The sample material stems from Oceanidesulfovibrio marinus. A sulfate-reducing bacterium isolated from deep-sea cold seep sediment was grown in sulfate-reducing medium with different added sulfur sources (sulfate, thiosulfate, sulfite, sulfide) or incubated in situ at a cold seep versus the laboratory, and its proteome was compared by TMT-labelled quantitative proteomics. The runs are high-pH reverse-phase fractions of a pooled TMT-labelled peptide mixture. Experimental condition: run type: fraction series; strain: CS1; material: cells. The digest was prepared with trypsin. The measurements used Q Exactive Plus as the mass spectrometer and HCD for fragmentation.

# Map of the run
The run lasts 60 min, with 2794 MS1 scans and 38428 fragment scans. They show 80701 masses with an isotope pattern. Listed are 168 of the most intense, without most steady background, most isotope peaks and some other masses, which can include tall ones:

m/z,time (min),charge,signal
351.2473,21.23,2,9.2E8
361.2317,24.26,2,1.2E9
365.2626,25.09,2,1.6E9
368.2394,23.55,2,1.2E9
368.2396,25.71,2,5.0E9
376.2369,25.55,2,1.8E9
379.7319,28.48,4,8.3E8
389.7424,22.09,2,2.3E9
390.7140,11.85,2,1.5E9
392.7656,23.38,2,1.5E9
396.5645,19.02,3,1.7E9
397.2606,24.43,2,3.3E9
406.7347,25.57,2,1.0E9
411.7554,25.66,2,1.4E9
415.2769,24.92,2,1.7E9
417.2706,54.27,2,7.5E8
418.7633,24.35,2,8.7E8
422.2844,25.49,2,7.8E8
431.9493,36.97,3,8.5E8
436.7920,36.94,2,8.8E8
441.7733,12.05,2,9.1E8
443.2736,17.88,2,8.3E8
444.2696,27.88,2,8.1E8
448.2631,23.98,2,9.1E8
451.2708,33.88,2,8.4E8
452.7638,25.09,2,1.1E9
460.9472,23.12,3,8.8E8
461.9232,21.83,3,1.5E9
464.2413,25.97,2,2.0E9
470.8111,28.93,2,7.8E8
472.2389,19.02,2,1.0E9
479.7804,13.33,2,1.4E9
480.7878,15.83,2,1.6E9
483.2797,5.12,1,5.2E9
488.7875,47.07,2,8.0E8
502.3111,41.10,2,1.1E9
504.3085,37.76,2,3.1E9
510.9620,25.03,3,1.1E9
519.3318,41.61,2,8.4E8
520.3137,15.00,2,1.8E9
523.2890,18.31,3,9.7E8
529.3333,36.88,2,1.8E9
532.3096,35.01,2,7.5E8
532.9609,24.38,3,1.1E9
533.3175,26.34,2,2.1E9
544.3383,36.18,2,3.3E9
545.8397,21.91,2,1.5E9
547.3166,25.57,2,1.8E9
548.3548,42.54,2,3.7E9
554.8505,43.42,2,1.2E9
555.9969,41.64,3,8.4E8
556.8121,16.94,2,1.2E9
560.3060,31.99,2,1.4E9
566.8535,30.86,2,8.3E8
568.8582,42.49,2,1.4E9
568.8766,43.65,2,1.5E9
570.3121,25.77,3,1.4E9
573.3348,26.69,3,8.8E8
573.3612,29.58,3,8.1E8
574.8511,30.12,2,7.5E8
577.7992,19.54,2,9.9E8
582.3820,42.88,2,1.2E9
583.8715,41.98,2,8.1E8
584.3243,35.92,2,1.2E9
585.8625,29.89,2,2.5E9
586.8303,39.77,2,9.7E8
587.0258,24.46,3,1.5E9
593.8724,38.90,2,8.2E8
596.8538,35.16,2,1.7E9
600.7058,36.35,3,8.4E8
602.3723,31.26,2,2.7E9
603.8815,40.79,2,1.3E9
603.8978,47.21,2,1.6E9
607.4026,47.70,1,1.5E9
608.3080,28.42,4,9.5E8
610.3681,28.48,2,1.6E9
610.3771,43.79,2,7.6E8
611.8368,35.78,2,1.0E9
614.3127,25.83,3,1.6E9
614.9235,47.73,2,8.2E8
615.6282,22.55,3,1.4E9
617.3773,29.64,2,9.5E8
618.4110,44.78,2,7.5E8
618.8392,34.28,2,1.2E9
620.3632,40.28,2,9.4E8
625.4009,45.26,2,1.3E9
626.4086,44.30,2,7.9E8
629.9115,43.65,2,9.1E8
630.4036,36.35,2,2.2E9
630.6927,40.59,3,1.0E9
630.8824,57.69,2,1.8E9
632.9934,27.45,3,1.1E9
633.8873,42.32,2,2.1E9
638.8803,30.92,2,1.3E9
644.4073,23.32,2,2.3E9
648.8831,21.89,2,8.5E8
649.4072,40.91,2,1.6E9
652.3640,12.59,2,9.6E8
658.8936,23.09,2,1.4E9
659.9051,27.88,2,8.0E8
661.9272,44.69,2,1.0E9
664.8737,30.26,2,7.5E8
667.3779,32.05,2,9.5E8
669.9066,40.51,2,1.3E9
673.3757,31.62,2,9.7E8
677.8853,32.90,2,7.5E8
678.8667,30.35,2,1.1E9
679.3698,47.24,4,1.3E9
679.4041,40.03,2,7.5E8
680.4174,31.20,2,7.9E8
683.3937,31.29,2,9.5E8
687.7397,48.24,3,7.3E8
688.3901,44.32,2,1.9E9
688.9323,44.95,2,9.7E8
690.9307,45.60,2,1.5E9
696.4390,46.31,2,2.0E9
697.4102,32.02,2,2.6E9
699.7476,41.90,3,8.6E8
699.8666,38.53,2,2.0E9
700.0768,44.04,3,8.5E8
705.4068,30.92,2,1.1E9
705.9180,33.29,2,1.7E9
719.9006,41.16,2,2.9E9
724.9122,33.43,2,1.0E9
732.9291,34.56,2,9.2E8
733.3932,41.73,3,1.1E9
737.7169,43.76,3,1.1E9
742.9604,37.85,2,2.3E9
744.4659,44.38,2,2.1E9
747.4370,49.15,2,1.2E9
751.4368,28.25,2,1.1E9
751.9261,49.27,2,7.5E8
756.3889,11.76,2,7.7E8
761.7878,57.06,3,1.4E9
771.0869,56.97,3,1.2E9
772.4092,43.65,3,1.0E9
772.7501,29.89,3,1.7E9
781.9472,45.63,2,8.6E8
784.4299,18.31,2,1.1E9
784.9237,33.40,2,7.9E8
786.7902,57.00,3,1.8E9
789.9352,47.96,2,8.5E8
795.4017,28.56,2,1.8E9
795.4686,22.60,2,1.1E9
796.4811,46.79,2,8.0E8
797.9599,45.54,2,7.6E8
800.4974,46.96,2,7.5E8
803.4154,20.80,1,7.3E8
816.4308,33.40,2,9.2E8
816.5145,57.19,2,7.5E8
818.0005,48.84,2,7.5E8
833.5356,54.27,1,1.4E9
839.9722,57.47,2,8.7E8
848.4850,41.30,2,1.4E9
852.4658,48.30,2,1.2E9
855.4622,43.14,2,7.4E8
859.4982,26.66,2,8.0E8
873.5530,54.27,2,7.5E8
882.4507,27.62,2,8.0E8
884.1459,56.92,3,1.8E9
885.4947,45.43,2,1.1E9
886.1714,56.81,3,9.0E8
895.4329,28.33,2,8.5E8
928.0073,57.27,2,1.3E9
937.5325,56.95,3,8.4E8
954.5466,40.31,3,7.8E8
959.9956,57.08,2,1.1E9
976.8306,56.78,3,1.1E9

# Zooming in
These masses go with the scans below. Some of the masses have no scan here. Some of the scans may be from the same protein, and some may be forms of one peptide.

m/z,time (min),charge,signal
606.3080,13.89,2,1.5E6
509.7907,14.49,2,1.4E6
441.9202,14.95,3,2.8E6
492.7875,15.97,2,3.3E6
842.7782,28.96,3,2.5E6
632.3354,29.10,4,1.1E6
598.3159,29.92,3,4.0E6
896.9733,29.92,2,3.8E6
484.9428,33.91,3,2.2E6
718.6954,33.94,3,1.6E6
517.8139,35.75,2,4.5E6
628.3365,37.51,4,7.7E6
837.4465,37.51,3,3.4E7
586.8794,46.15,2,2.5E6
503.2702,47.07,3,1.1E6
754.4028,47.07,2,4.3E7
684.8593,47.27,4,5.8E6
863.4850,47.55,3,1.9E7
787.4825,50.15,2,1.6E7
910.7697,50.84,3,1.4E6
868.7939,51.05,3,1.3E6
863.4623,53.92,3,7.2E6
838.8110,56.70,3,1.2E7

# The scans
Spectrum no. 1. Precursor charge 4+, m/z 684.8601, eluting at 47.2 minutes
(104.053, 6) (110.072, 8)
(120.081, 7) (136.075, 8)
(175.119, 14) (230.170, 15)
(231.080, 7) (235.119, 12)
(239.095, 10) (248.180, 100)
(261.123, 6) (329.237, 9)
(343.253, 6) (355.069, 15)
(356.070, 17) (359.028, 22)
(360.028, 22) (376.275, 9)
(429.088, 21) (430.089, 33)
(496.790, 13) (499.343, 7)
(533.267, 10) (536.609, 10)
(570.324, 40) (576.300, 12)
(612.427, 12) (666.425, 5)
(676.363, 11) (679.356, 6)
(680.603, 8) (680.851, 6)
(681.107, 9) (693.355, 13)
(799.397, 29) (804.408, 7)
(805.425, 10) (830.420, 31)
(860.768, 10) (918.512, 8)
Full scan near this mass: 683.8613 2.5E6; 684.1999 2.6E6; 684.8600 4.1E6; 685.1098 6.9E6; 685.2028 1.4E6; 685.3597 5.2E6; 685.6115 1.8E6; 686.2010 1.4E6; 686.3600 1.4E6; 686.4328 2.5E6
Peak labels: -
Sequence: no confident match

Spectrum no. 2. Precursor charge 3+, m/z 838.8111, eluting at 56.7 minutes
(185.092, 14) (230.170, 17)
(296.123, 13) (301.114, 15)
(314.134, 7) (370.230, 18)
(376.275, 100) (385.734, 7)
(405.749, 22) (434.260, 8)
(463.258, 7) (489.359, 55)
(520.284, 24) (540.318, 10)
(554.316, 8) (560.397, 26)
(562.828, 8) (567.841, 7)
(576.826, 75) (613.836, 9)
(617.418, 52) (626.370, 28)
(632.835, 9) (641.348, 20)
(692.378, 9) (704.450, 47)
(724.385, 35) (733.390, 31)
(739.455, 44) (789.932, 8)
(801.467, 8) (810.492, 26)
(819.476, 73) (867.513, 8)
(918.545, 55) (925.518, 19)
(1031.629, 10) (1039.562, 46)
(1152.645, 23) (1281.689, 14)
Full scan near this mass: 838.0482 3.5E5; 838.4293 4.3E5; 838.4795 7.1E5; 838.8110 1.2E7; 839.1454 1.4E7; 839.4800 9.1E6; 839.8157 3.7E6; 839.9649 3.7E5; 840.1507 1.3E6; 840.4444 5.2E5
Peak labels: y1 at 376.275 | y2 at 489.359 | y3 at 560.397 | y4 at 617.418 | y5 at 704.450 | y6 at 819.476 | y7 at 918.545 | y8 at 1031.629 | b4 at 626.370 | b5 at 739.455 | b6 at 810.492 | b7 at 925.518 | b8 at 1039.562 | b9 at 1152.645 | b10 at 1281.689 | y6-H2O at 801.467 | internal ADN at 301.114 | whole tag at 230.170
Sequence: [TMT6plex]-EGPLLADNIETTLVDSGALK[TMT6plex], 99%
From: Pyridine nucleotide-disulfide oxidoreductase (DQK91_19245, A0A6P1ZDZ0)

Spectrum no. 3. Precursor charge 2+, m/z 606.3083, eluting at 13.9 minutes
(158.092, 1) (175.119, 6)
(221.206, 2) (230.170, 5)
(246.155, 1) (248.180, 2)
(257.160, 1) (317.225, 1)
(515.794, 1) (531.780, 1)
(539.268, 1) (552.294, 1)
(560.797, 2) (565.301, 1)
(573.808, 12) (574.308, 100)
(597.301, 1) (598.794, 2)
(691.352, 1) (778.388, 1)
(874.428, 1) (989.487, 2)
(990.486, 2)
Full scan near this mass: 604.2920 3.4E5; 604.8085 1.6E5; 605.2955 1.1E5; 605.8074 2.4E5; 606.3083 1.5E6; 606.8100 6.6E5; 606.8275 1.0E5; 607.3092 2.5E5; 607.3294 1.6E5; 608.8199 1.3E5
Peak labels: y1 at 175.119 | y6 at 691.352 | b6 at 778.388 | y1-NH3 at 158.092 | y2-NH3 at 257.160 | b7-CH4SO at 874.428 | parent-CH4SO++ at 574.308 | parent-H2O++ at 597.301 | whole tag at 230.170
Sequence: [TMT6plex]-GM[Oxidation]SLSGC[Carbamidomethyl]VR, 90%
From: GAK system CofD-like protein (E8L03_06205, A0ABX6ND84)

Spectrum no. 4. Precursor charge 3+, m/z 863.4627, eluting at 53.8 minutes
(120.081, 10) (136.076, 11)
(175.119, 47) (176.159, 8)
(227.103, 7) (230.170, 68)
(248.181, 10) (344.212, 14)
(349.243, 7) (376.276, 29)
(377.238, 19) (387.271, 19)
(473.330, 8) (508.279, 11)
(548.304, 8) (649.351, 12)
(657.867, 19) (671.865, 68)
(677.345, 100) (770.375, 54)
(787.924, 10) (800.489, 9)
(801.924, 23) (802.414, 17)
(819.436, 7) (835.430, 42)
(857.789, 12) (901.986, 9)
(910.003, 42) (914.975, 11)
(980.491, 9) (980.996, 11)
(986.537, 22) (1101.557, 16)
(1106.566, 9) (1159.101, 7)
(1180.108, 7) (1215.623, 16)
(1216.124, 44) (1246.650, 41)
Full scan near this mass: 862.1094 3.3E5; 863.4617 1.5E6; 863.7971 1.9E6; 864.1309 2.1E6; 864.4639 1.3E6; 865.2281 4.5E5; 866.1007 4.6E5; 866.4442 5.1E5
Peak labels: y1 at 175.119 | y3 at 387.271 | y8 at 986.537 | y10 at 1246.650 | y13++ at 910.003 | y16++ at 1106.566 | b1 at 377.238 | b2 at 508.279 | b4 at 770.375 | b7++ at 671.865 | b9++ at 801.924 | b11++ at 914.975 | b12++ at 980.491 | b14++ at 1101.557 | a1 at 349.243 | parent-NH3+++ at 857.789 | internal PE at 227.103 | immonium F at 120.081 | immonium Y at 136.076 | whole tag at 230.170 | b12++ isotope at 980.996
Sequence: [TMT6plex]-FMFDQSK[TMT6plex]PYPEMIELVR, 99%
From: HAD family phosphatase (DQK91_13320, A0A6P1ZF41)

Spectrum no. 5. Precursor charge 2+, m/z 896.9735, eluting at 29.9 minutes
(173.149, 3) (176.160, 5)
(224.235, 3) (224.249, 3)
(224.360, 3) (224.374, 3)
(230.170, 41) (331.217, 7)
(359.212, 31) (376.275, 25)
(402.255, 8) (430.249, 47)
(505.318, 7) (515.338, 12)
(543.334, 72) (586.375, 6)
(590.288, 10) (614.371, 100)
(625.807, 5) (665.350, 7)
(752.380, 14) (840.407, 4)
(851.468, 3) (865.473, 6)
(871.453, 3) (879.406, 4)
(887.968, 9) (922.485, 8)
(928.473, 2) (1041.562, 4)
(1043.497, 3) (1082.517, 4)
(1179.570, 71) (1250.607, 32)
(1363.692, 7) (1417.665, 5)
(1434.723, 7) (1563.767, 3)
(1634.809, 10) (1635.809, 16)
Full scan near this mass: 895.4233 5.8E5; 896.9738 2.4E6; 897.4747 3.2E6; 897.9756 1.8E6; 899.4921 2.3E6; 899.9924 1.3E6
Peak labels: y1 at 376.275 | y2 at 505.318 | y3 at 665.350 | y4 at 752.380 | y6 at 922.485 | y7 at 1082.517 | y8 at 1179.570 | y8++ at 590.288 | y9 at 1250.607 | y9++ at 625.807 | y10 at 1363.692 | y11 at 1434.723 | b1 at 359.212 | b2 at 430.249 | b3 at 543.334 | b4 at 614.371 | b6 at 871.453 | b7 at 928.473 | b8 at 1041.562 | b11 at 1417.665 | a1 at 331.217 | a2 at 402.255 | a3 at 515.338 | a4 at 586.375 | parent-H2O++ at 887.968 | whole tag at 230.170
Sequence: [TMT6plex]-EAIAPC[Carbamidomethyl]GLSC[Carbamidomethyl]EK[TMT6plex], 99%
From: DUF3795 domain-containing protein (DQK91_03945, A0A6P1ZJD8)

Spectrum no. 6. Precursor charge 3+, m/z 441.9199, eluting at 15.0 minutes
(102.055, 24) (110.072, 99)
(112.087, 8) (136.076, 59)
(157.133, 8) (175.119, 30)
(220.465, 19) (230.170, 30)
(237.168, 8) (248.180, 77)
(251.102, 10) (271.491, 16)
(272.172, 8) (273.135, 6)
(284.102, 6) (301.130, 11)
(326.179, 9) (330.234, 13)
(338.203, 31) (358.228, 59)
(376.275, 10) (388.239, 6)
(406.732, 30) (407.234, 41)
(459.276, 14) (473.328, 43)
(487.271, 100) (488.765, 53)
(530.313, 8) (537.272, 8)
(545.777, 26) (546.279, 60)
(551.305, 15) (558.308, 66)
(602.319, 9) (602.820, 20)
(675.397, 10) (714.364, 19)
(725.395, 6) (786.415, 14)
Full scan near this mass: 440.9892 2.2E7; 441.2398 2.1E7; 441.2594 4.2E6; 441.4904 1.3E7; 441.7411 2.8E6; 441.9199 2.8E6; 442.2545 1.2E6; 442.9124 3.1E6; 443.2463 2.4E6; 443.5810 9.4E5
Peak labels: y1 at 376.275 | y2 at 473.328 | y2++ at 237.168 | b2 at 388.239 | b3 at 551.305 | b4 at 714.364 | immonium H at 110.072 | immonium Y at 136.076 | whole tag at 230.170
Sequence: [TMT6plex]-SAYYHPK[TMT6plex], 95%
From: SPOR domain-containing protein (DQK91_03100, A0A6P1ZKP9)

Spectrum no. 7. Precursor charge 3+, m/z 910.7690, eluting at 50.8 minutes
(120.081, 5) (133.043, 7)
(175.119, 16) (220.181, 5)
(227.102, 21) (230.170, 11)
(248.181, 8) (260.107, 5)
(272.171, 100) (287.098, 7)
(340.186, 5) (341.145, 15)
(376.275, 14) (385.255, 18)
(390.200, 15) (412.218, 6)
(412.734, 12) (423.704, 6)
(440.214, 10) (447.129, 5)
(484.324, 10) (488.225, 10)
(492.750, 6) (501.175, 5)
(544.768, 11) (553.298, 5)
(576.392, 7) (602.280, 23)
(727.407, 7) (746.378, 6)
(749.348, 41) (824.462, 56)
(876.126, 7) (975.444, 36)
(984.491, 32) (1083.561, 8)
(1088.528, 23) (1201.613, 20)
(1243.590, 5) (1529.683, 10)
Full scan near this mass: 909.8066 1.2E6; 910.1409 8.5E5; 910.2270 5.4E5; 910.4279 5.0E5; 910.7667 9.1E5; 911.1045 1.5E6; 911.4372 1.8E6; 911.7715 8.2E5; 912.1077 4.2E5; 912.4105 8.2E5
Peak labels: y1 at 175.119 | y2 at 272.171 | y3 at 385.255 | y4 at 484.324 | y7 at 727.407 | y8 at 824.462 | y8++ at 412.734 | y9 at 984.491 | y9++ at 492.750 | y10 at 1083.561 | y11 at 1243.590 | y15 at 1529.683 | b1 at 390.200 | b3 at 602.280 | b4 at 749.348 | b6 at 975.444 | b7 at 1088.528 | b8 at 1201.613 | internal PE at 227.102 | internal C[Carbamidomethyl]V at 260.107 | internal GGGD at 287.098 | internal PEL at 340.186 | internal PGGE at 341.145 | internal PGGEV at 440.214 | internal PGGEVI at 553.298 | immonium F at 120.081 | immonium C(cam) at 133.043 | whole tag at 230.170
Sequence: [TMT6plex]-C[Carbamidomethyl]PDFPELLGGGDC[Carbamidomethyl]VC[Carbamidomethyl]PGGEVIPR, 99%
From: Pyridine nucleotide-disulfide oxidoreductase (DQK91_19245, A0A6P1ZDZ0)

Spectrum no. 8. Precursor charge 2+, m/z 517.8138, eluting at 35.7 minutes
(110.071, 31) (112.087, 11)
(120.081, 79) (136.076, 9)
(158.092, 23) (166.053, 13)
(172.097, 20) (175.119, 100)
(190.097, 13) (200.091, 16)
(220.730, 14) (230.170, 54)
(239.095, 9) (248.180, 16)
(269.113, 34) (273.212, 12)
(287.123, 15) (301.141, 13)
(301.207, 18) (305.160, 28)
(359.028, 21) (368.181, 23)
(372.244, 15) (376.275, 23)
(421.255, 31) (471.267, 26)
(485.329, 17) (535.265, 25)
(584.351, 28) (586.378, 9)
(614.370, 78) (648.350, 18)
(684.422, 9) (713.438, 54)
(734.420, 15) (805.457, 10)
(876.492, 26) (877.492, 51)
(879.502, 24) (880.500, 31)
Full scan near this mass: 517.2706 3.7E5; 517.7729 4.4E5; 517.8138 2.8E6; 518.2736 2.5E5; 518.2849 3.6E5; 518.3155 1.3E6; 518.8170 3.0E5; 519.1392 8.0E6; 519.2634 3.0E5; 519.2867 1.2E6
Peak labels: y1 at 175.119 | y3 at 421.255 | y6 at 734.420 | b1 at 301.207 | b2 at 372.244 | b3 at 485.329 | b4 at 614.370 | b5 at 713.438 | y1-NH3 at 158.092 | y2-NH3 at 305.160 | a1 at 273.212 | a4 at 586.378 | immonium R-NH3 at 112.087 | immonium F at 120.081 | whole tag at 230.170
Sequence: [TMT6plex]-AALEVFR, 98%
From: HDOD domain-containing protein (E8L03_10190, A0ABX6NF85)

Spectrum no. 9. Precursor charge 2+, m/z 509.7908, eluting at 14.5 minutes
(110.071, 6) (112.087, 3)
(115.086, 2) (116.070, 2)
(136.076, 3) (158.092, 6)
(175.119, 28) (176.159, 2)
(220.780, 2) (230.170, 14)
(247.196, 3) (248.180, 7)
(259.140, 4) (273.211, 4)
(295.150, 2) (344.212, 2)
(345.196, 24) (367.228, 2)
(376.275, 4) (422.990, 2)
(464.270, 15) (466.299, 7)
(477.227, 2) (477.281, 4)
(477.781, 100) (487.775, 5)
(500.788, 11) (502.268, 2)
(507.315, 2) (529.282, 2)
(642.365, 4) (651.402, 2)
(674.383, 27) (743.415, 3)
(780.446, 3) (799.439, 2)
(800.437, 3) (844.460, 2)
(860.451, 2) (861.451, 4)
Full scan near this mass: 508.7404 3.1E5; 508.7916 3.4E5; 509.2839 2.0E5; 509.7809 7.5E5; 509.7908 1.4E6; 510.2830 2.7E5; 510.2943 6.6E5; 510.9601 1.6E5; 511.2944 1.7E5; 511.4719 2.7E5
Peak labels: y1 at 175.119 | y6 at 674.383 | b1 at 345.196 | b3 at 529.282 | b4 at 642.365 | b5 at 743.415 | b6 at 844.460 | y1-NH3 at 158.092 | y2-NH3 at 259.140 | parent-H2O++ at 500.788 | immonium R-NH3 at 112.087 | whole tag at 230.170
Sequence: [TMT6plex]-DPSLTTR, 98%
From: HDOD domain-containing protein (E8L03_10190, A0ABX6NF85)

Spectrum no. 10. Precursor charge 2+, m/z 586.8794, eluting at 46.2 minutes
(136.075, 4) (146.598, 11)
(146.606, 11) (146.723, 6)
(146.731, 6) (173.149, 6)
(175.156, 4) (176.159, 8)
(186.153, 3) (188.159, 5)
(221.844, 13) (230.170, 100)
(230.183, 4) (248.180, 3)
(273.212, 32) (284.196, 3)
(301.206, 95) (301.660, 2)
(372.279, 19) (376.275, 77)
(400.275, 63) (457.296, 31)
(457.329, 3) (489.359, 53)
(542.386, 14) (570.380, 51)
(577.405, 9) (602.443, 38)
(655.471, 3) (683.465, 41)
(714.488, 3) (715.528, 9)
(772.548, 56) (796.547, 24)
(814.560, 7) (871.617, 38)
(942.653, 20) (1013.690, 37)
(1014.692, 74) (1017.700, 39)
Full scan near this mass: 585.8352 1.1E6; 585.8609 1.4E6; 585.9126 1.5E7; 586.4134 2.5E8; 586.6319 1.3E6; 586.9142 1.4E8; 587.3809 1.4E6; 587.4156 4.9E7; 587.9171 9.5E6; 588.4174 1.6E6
Peak labels: -
Sequence: unknown

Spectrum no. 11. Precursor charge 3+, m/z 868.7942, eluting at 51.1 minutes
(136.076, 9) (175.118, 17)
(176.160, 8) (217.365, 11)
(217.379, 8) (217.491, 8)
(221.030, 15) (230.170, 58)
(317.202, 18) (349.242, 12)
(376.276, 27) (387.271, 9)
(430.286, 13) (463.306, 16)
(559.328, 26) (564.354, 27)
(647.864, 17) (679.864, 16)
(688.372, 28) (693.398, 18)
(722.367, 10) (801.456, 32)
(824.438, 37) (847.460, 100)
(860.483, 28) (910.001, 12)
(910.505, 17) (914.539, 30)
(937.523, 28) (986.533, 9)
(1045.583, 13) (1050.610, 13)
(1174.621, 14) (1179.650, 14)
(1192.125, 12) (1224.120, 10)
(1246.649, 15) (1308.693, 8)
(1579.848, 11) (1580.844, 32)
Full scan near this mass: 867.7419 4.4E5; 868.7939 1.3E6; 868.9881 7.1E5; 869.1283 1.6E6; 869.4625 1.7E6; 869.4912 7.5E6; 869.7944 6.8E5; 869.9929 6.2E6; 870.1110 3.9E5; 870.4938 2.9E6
Compared with scan 4, this peptide measures about 15.99 Da heavier. Recurring here: scan 4's y1, y3, y8, y10 and y13++. Moved by the same mass, divided by the ion's charge: that scan's b7++ to 679.864.
Peak labels: y1 at 175.118 | y3 at 387.271 | y8 at 986.533 | y10 at 1246.649 | y13++ at 910.001 | b7++ at 679.864 | b4-CH4SO at 722.367 | a1 at 349.242 | parent-CH4SO+++ at 847.460 | immonium Y at 136.076 | whole tag at 230.170 | y13++ isotope at 910.505
Sequence: [TMT6plex]-FM[Oxidation]FDQSK[TMT6plex]PYPEMIELVR, 90%
From: HAD family phosphatase (DQK91_13320, A0A6P1ZF41)

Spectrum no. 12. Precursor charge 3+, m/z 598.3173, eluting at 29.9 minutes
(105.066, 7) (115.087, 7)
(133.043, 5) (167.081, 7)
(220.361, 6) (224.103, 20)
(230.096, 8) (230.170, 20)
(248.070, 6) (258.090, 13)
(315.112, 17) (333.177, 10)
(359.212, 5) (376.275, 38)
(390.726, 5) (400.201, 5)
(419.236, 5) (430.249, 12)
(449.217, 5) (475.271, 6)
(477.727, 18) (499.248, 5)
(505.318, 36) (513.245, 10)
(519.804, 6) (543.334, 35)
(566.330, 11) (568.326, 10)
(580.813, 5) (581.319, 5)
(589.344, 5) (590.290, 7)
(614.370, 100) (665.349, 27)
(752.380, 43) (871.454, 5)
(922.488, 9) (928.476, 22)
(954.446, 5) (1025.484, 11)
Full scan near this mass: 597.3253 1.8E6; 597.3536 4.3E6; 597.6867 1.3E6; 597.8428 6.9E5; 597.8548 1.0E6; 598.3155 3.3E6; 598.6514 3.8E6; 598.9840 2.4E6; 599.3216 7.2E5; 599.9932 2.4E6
The same neutral mass as scan 5, at another charge and at about the same time. The peaks in common include scan 5's b6, b7, y1, y2, y3, y4, y6 and y8++.
Peak labels: y1 at 376.275 | y2 at 505.318 | y3 at 665.349 | y3++ at 333.177 | y4 at 752.380 | y6 at 922.488 | y8++ at 590.290 | b1 at 359.212 | b2 at 430.249 | b3 at 543.334 | b4 at 614.370 | b6 at 871.454 | b7 at 928.476 | internal PC[Carbamidomethyl]-CO at 230.096 | internal SC[Carbamidomethyl] at 248.070 | internal PC[Carbamidomethyl] at 258.090 | internal PC[Carbamidomethyl]G at 315.112 | immonium C(cam) at 133.043 | whole tag at 230.170
Sequence: [TMT6plex]-EAIAPC[Carbamidomethyl]GLSC[Carbamidomethyl]EK[TMT6plex], 99%
From: DUF3795 domain-containing protein (DQK91_03945, A0A6P1ZJD8)

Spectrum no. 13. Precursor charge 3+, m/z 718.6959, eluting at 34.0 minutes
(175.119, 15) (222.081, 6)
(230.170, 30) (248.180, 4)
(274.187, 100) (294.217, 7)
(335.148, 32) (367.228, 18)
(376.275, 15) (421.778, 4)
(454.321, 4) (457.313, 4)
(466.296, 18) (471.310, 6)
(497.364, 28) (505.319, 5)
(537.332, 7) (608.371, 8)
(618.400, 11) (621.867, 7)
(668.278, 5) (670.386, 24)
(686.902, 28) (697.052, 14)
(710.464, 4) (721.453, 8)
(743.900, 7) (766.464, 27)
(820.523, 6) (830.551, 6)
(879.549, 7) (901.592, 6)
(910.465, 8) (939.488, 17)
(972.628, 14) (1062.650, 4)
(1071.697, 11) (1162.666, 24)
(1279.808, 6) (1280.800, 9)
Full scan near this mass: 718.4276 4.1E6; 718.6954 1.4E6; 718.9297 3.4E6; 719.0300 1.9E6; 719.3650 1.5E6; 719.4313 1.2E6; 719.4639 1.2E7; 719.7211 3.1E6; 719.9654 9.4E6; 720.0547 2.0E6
Peak labels: y1 at 175.119 | y2 at 335.148 | y5 at 668.278 | b1++ at 294.217 | b4++ at 421.778 | b5++ at 471.310 | b7++ at 621.867 | b9++ at 743.900 | b12++ at 910.465 | whole tag at 230.170
Sequence: [TMT6plex]-K[TMT6plex]PASVWDEDFADC[Carbamidomethyl]R, 99%
From: SPOR domain-containing protein (DQK91_03100, A0A6P1ZKP9)

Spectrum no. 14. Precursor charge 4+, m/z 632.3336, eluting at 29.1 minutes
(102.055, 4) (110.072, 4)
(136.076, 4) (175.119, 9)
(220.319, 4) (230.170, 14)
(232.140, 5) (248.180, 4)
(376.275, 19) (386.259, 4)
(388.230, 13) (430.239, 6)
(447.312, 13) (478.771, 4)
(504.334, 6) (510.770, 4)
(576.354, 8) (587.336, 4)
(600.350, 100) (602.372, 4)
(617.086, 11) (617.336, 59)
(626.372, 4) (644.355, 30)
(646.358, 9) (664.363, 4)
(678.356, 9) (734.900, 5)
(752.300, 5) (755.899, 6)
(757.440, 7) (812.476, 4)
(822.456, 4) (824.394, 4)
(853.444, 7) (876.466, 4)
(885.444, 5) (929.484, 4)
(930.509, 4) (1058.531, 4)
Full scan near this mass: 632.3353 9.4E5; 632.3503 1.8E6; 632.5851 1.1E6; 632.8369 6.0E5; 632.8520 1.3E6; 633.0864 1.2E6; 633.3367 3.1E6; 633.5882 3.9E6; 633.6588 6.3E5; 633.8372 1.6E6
Peak labels: y1 at 376.275 | y2 at 447.312 | y3 at 576.354 | y7++ at 678.356 | y8++ at 734.900 | y11++ at 885.444 | b2 at 386.259 | b5 at 587.336 | b6 at 644.355 | b7 at 757.440 | b9 at 929.484 | b10 at 1058.531 | b13++ at 822.456 | y7-CH4SO++ at 646.358 | y11-CH4SO++ at 853.444 | immonium E at 102.055 | whole tag at 230.170
Sequence: [TMT6plex]-GVSGGGLGDEIK[TMT6plex]DC[Carbamidomethyl]M[Oxidation]EAK[TMT6plex], 99%
From: SPOR domain-containing protein (DQK91_03100, A0A6P1ZKP9)

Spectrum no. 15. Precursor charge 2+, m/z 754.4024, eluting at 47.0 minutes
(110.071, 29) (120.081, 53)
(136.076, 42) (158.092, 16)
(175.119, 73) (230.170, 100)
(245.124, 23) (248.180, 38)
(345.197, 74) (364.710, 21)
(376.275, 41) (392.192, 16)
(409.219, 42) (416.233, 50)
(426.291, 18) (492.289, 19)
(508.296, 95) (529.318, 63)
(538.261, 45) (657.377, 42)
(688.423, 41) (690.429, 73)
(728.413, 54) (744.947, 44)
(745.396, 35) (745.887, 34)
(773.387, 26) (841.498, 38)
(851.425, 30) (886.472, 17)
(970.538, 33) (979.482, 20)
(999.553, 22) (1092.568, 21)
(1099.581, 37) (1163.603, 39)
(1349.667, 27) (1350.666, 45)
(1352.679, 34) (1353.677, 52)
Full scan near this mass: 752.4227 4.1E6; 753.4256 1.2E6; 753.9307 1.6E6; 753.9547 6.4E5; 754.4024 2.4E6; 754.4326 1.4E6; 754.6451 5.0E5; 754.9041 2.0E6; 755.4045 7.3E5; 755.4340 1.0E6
Peak labels: y1 at 175.119 | y3 at 409.219 | y4 at 538.261 | y7 at 851.425 | y8 at 979.482 | y9 at 1092.568 | y10 at 1163.603 | b1 at 345.197 | b2 at 416.233 | b3 at 529.318 | b4 at 657.377 | b5 at 728.413 | b6 at 841.498 | b7 at 970.538 | b8 at 1099.581 | y1-NH3 at 158.092 | y2-NH3 at 245.124 | y3-NH3 at 392.192 | parent-H2O++ at 745.396 | parent-NH3++ at 745.887 | immonium F at 120.081 | whole tag at 230.170
Sequence: [TMT6plex]-DALQAIEEFSR, 99%
From: Uncharacterized protein (E8L03_10540, A0ABX6NI20)

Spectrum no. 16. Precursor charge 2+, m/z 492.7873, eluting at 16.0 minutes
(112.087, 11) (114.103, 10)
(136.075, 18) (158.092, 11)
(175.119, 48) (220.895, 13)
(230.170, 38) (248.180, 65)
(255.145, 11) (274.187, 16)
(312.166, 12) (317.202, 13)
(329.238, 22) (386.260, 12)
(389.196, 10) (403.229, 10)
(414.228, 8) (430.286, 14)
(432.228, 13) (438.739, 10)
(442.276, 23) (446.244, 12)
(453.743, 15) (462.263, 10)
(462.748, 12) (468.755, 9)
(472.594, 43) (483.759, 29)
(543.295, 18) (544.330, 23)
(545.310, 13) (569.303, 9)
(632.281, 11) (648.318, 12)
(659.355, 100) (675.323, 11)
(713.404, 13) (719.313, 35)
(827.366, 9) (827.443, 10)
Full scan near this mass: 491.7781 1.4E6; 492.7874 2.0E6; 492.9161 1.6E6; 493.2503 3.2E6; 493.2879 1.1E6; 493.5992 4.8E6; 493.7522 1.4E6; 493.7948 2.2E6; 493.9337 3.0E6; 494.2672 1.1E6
Peak labels: y1 at 175.119 | y4 at 442.276 | b1 at 317.202 | b3 at 543.295 | b5 at 713.404 | y1-NH3 at 158.092 | y2-NH3 at 255.145 | y3-NH3 at 312.166 | a2 at 386.260 | immonium R-NH3 at 112.087 | whole tag at 230.170
Sequence: [TMT6plex]-SPELGPR, 95%
From: GAK system CofD-like protein (E8L03_06205, A0ABX6ND84)

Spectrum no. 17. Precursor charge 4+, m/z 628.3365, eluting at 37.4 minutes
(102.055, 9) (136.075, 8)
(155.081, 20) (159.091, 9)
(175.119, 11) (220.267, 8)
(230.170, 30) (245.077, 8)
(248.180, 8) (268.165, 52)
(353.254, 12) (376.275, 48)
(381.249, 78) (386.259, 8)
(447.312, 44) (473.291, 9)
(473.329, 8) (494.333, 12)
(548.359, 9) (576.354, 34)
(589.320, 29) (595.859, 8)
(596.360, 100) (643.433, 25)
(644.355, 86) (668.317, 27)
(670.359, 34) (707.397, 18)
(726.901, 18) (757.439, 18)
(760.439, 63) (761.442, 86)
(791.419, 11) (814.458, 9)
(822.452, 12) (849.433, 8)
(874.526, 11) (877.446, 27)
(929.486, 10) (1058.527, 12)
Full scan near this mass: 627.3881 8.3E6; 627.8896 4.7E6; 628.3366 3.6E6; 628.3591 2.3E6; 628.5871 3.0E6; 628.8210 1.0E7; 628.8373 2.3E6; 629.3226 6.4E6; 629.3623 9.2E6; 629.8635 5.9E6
Against scan 14, the neutral mass is about 15.99 Da lighter. The peaks in common include that scan's b6, b7, b9, b10, b13++, y1, y2 and y3. Shifted by that mass, divided by the ion's charge: scan 14's y7++ to 670.359, y8++ to 726.901, y11++ to 877.446.
Peak labels: y1 at 376.275 | y2 at 447.312 | y3 at 576.354 | y4 at 707.397 | y7++ at 670.359 | y8++ at 726.901 | y9++ at 791.419 | y11++ at 877.446 | b2 at 386.259 | b3 at 473.291 | b6 at 644.355 | b7 at 757.439 | b8 at 814.458 | b9 at 929.486 | b10 at 1058.527 | b13++ at 822.452 | immonium E at 102.055 | whole tag at 230.170
Sequence: [TMT6plex]-GVSGGGLGDEIK[TMT6plex]DC[Carbamidomethyl]MEAK[TMT6plex], 99%
From: SPOR domain-containing protein (DQK91_03100, A0A6P1ZKP9)

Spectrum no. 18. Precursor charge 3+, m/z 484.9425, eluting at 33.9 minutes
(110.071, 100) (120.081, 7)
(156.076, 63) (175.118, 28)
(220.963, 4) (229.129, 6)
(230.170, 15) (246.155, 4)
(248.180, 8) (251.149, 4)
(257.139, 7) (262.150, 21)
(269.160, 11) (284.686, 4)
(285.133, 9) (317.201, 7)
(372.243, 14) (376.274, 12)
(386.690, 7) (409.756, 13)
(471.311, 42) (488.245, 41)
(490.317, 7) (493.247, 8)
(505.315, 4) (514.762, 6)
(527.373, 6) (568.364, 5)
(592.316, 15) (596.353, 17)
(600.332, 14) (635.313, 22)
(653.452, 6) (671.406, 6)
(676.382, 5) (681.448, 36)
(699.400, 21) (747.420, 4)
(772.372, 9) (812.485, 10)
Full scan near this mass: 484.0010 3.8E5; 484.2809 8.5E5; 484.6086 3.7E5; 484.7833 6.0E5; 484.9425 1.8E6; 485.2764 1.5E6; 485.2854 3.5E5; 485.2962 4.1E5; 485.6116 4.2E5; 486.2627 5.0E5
Peak labels: y1 at 175.118 | y4 at 488.245 | y5 at 635.313 | y6 at 772.372 | y6++ at 386.690 | b2 at 372.243 | b3 at 471.311 | b4 at 568.364 | b5 at 681.448 | b6++ at 409.756 | a5 at 653.452 | internal IH at 251.149 | internal HF-CO at 257.139 | internal HF at 285.133 | immonium H at 110.071 | immonium F at 120.081 | whole tag at 230.170
Sequence: [TMT6plex]-AAVPIHFPTDR, 99%
From: DUF362 domain-containing protein (E8L03_05805, A0ABX6NE12)

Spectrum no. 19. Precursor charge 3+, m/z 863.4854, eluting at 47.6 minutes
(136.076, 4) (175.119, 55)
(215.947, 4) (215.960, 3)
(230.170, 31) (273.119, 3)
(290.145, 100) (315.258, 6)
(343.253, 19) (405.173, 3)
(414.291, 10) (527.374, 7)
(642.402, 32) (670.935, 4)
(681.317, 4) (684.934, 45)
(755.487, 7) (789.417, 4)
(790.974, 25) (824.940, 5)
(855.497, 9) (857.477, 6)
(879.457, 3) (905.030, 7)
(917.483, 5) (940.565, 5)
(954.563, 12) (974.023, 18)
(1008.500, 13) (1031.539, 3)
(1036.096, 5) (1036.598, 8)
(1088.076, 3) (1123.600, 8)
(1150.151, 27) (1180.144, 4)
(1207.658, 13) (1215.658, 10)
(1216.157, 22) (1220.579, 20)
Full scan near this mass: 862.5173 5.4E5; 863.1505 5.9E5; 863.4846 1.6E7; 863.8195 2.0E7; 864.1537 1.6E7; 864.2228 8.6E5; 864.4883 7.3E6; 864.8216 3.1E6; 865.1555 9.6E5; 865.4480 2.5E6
Peak labels: y1 at 175.119 | y2 at 290.145 | y3 at 405.173 | y5 at 681.317 | y7 at 879.457 | y8 at 1008.500 | y10 at 1220.579 | y11++ at 789.417 | y12++ at 824.940 | y14++ at 917.483 | y15++ at 974.023 | y16++ at 1031.539 | y17++ at 1088.076 | y18++ at 1123.600 | b1 at 343.253 | b2 at 414.291 | b3 at 527.374 | b4 at 642.402 | b5 at 755.487 | b7 at 940.565 | b9++ at 684.934 | b11++ at 790.974 | b12++ at 855.497 | b13++ at 905.030 | b14++ at 954.563 | b15++ at 1036.096 | b17++ at 1150.151 | b18++ at 1207.658 | y2-NH3 at 273.119 | a1 at 315.258 | parent-H2O+++ at 857.477 | immonium Y at 136.076 | whole tag at 230.170 | b15++ isotope at 1036.598
Sequence: [TMT6plex]-LALDIGQAK[TMT6plex]PDEVVYIDDR, 99%
From: HAD family phosphatase (DQK91_13320, A0A6P1ZF41)

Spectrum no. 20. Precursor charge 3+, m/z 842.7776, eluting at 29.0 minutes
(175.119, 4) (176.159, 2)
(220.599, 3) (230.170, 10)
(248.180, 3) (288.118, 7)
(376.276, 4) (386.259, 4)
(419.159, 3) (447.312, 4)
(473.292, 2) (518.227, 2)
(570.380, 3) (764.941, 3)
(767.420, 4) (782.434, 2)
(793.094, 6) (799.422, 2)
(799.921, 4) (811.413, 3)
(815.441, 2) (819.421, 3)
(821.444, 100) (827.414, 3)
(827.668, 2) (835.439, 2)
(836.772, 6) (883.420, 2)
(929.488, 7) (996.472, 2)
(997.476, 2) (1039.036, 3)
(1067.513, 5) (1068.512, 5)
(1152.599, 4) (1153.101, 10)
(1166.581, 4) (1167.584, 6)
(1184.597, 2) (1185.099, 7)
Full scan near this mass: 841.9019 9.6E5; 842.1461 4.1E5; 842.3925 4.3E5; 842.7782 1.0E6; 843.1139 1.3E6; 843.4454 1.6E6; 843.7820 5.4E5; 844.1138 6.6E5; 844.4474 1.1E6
The same neutral mass as scan 14, in a different charge state and at about the same time. Shared peaks include that scan's b2, b9, y1 and y2.
Peak labels: y1 at 376.276 | y2 at 447.312 | y5 at 883.420 | y9++ at 799.422 | b2 at 386.259 | b3 at 473.292 | b9 at 929.488 | b12++ at 764.941 | y5-CH4SO at 819.421 | y9-CH4SO++ at 767.420 | b17-NH3++ at 1067.513 | parent-CH4SO+++ at 821.444 | parent-H2O+++ at 836.772 | whole tag at 230.170 | y9++ isotope at 799.921
Sequence: [TMT6plex]-GVSGGGLGDEIK[TMT6plex]DC[Carbamidomethyl]M[Oxidation]EAK[TMT6plex], 90%
From: SPOR domain-containing protein (DQK91_03100, A0A6P1ZKP9)

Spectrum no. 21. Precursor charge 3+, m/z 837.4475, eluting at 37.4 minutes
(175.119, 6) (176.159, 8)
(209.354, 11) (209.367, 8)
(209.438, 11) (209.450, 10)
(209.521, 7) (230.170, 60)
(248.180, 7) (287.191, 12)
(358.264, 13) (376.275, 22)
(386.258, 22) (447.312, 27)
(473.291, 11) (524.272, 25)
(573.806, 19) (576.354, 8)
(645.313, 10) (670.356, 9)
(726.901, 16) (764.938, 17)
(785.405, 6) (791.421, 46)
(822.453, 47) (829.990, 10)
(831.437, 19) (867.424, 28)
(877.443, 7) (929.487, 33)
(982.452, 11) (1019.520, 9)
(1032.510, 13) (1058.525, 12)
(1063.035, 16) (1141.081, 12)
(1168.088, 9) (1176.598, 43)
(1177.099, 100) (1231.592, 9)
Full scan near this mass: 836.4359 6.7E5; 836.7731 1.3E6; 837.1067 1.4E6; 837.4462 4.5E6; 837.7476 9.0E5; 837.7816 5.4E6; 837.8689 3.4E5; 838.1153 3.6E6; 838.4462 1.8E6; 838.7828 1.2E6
The same neutral mass as scan 17, at another charge and at about the same time. The peaks in common include scan 17's b13++, y1, y2, y3, y7++, y8++, y9++ and y11++.
Peak labels: y1 at 376.275 | y2 at 447.312 | y3 at 576.354 | y5 at 867.424 | y6 at 982.452 | y7++ at 670.356 | y8++ at 726.901 | y9++ at 791.421 | y11++ at 877.443 | y15++ at 1019.520 | y16++ at 1063.035 | b1 at 287.191 | b2 at 386.258 | b3 at 473.291 | b9 at 929.487 | b10 at 1058.525 | b12++ at 764.938 | b13++ at 822.453 | b16++ at 1032.510 | a2 at 358.264 | parent-H2O+++ at 831.437 | whole tag at 230.170
Sequence: [TMT6plex]-GVSGGGLGDEIK[TMT6plex]DC[Carbamidomethyl]MEAK[TMT6plex], 99%
From: SPOR domain-containing protein (DQK91_03100, A0A6P1ZKP9)

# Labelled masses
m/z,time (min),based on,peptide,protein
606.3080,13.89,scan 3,[TMT6plex]-GM[Oxidation]SLSGC[Carbamidomethyl]VR,GAK system CofD-like protein (A0ABX6ND84)
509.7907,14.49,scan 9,[TMT6plex]-DPSLTTR,HDOD domain-containing protein (A0ABX6NF85)
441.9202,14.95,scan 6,[TMT6plex]-SAYYHPK[TMT6plex],SPOR domain-containing protein (A0A6P1ZKP9)
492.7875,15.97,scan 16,[TMT6plex]-SPELGPR,GAK system CofD-like protein (A0ABX6ND84)
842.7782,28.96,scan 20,[TMT6plex]-GVSGGGLGDEIK[TMT6plex]DC[Carbamidomethyl]M[Oxidation]EAK[TMT6plex],SPOR domain-containing protein (A0A6P1ZKP9)
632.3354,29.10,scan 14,[TMT6plex]-GVSGGGLGDEIK[TMT6plex]DC[Carbamidomethyl]M[Oxidation]EAK[TMT6plex],SPOR domain-containing protein (A0A6P1ZKP9)
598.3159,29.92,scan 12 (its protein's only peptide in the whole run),[TMT6plex]-EAIAPC[Carbamidomethyl]GLSC[Carbamidomethyl]EK[TMT6plex],DUF3795 domain-containing protein (A0A6P1ZJD8) (rests on one peptide)
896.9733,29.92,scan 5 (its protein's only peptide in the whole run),[TMT6plex]-EAIAPC[Carbamidomethyl]GLSC[Carbamidomethyl]EK[TMT6plex],DUF3795 domain-containing protein (A0A6P1ZJD8) (rests on one peptide)
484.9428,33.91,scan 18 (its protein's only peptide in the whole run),[TMT6plex]-AAVPIHFPTDR,DUF362 domain-containing protein (A0ABX6NE12) (rests on one peptide)
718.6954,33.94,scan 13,[TMT6plex]-K[TMT6plex]PASVWDEDFADC[Carbamidomethyl]R,SPOR domain-containing protein (A0A6P1ZKP9)
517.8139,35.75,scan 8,[TMT6plex]-AALEVFR,HDOD domain-containing protein (A0ABX6NF85)
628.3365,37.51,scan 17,[TMT6plex]-GVSGGGLGDEIK[TMT6plex]DC[Carbamidomethyl]MEAK[TMT6plex],SPOR domain-containing protein (A0A6P1ZKP9)
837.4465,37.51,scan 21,[TMT6plex]-GVSGGGLGDEIK[TMT6plex]DC[Carbamidomethyl]MEAK[TMT6plex],SPOR domain-containing protein (A0A6P1ZKP9)
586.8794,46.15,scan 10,unknown,-
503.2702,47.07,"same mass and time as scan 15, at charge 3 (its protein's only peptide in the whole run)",[TMT6plex]-DALQAIEEFSR,Uncharacterized protein (A0ABX6NI20) (rests on one peptide)
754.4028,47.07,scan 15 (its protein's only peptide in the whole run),[TMT6plex]-DALQAIEEFSR,Uncharacterized protein (A0ABX6NI20) (rests on one peptide)
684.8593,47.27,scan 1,unknown,-
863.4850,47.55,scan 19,[TMT6plex]-LALDIGQAK[TMT6plex]PDEVVYIDDR,HAD family phosphatase (A0A6P1ZF41)
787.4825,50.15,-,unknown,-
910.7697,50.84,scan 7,[TMT6plex]-C[Carbamidomethyl]PDFPELLGGGDC[Carbamidomethyl]VC[Carbamidomethyl]PGGEVIPR,Pyridine nucleotide-disulfide oxidoreductase (A0A6P1ZDZ0)
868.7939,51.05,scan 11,[TMT6plex]-FM[Oxidation]FDQSK[TMT6plex]PYPEMIELVR,HAD family phosphatase (A0A6P1ZF41)
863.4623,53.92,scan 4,[TMT6plex]-FMFDQSK[TMT6plex]PYPEMIELVR,HAD family phosphatase (A0A6P1ZF41)
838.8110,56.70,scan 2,[TMT6plex]-EGPLLADNIETTLVDSGALK[TMT6plex],Pyridine nucleotide-disulfide oxidoreductase (A0A6P1ZDZ0)

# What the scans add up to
- Scans 2 and 7: 2 peptides of Pyridine nucleotide-disulfide oxidoreductase (DQK91_19245, A0A6P1ZDZ0). These scans cover residues 358-380 and 388-407 of its 466 residues.
- Scans 3 and 16: 2 peptides of GAK system CofD-like protein (E8L03_06205, A0ABX6ND84). These scans cover residues 25-31 and 318-326 of its 401 residues.
- Scans 4, 11 and 19: 2 peptides of HAD family phosphatase (DQK91_13320, A0A6P1ZF41). These scans cover residues 90-106 and 161-179 of its 218 residues.
- Scans 6, 13, 14, 17, 20 and 21: 3 peptides of SPOR domain-containing protein (DQK91_03100, A0A6P1ZKP9). These scans cover residues 25-45 and 57-74 of its 177 residues.
- Scans 8 and 9: 2 peptides of HDOD domain-containing protein (E8L03_10190, A0ABX6NF85). These scans cover residues 182-188 and 292-298 of its 420 residues.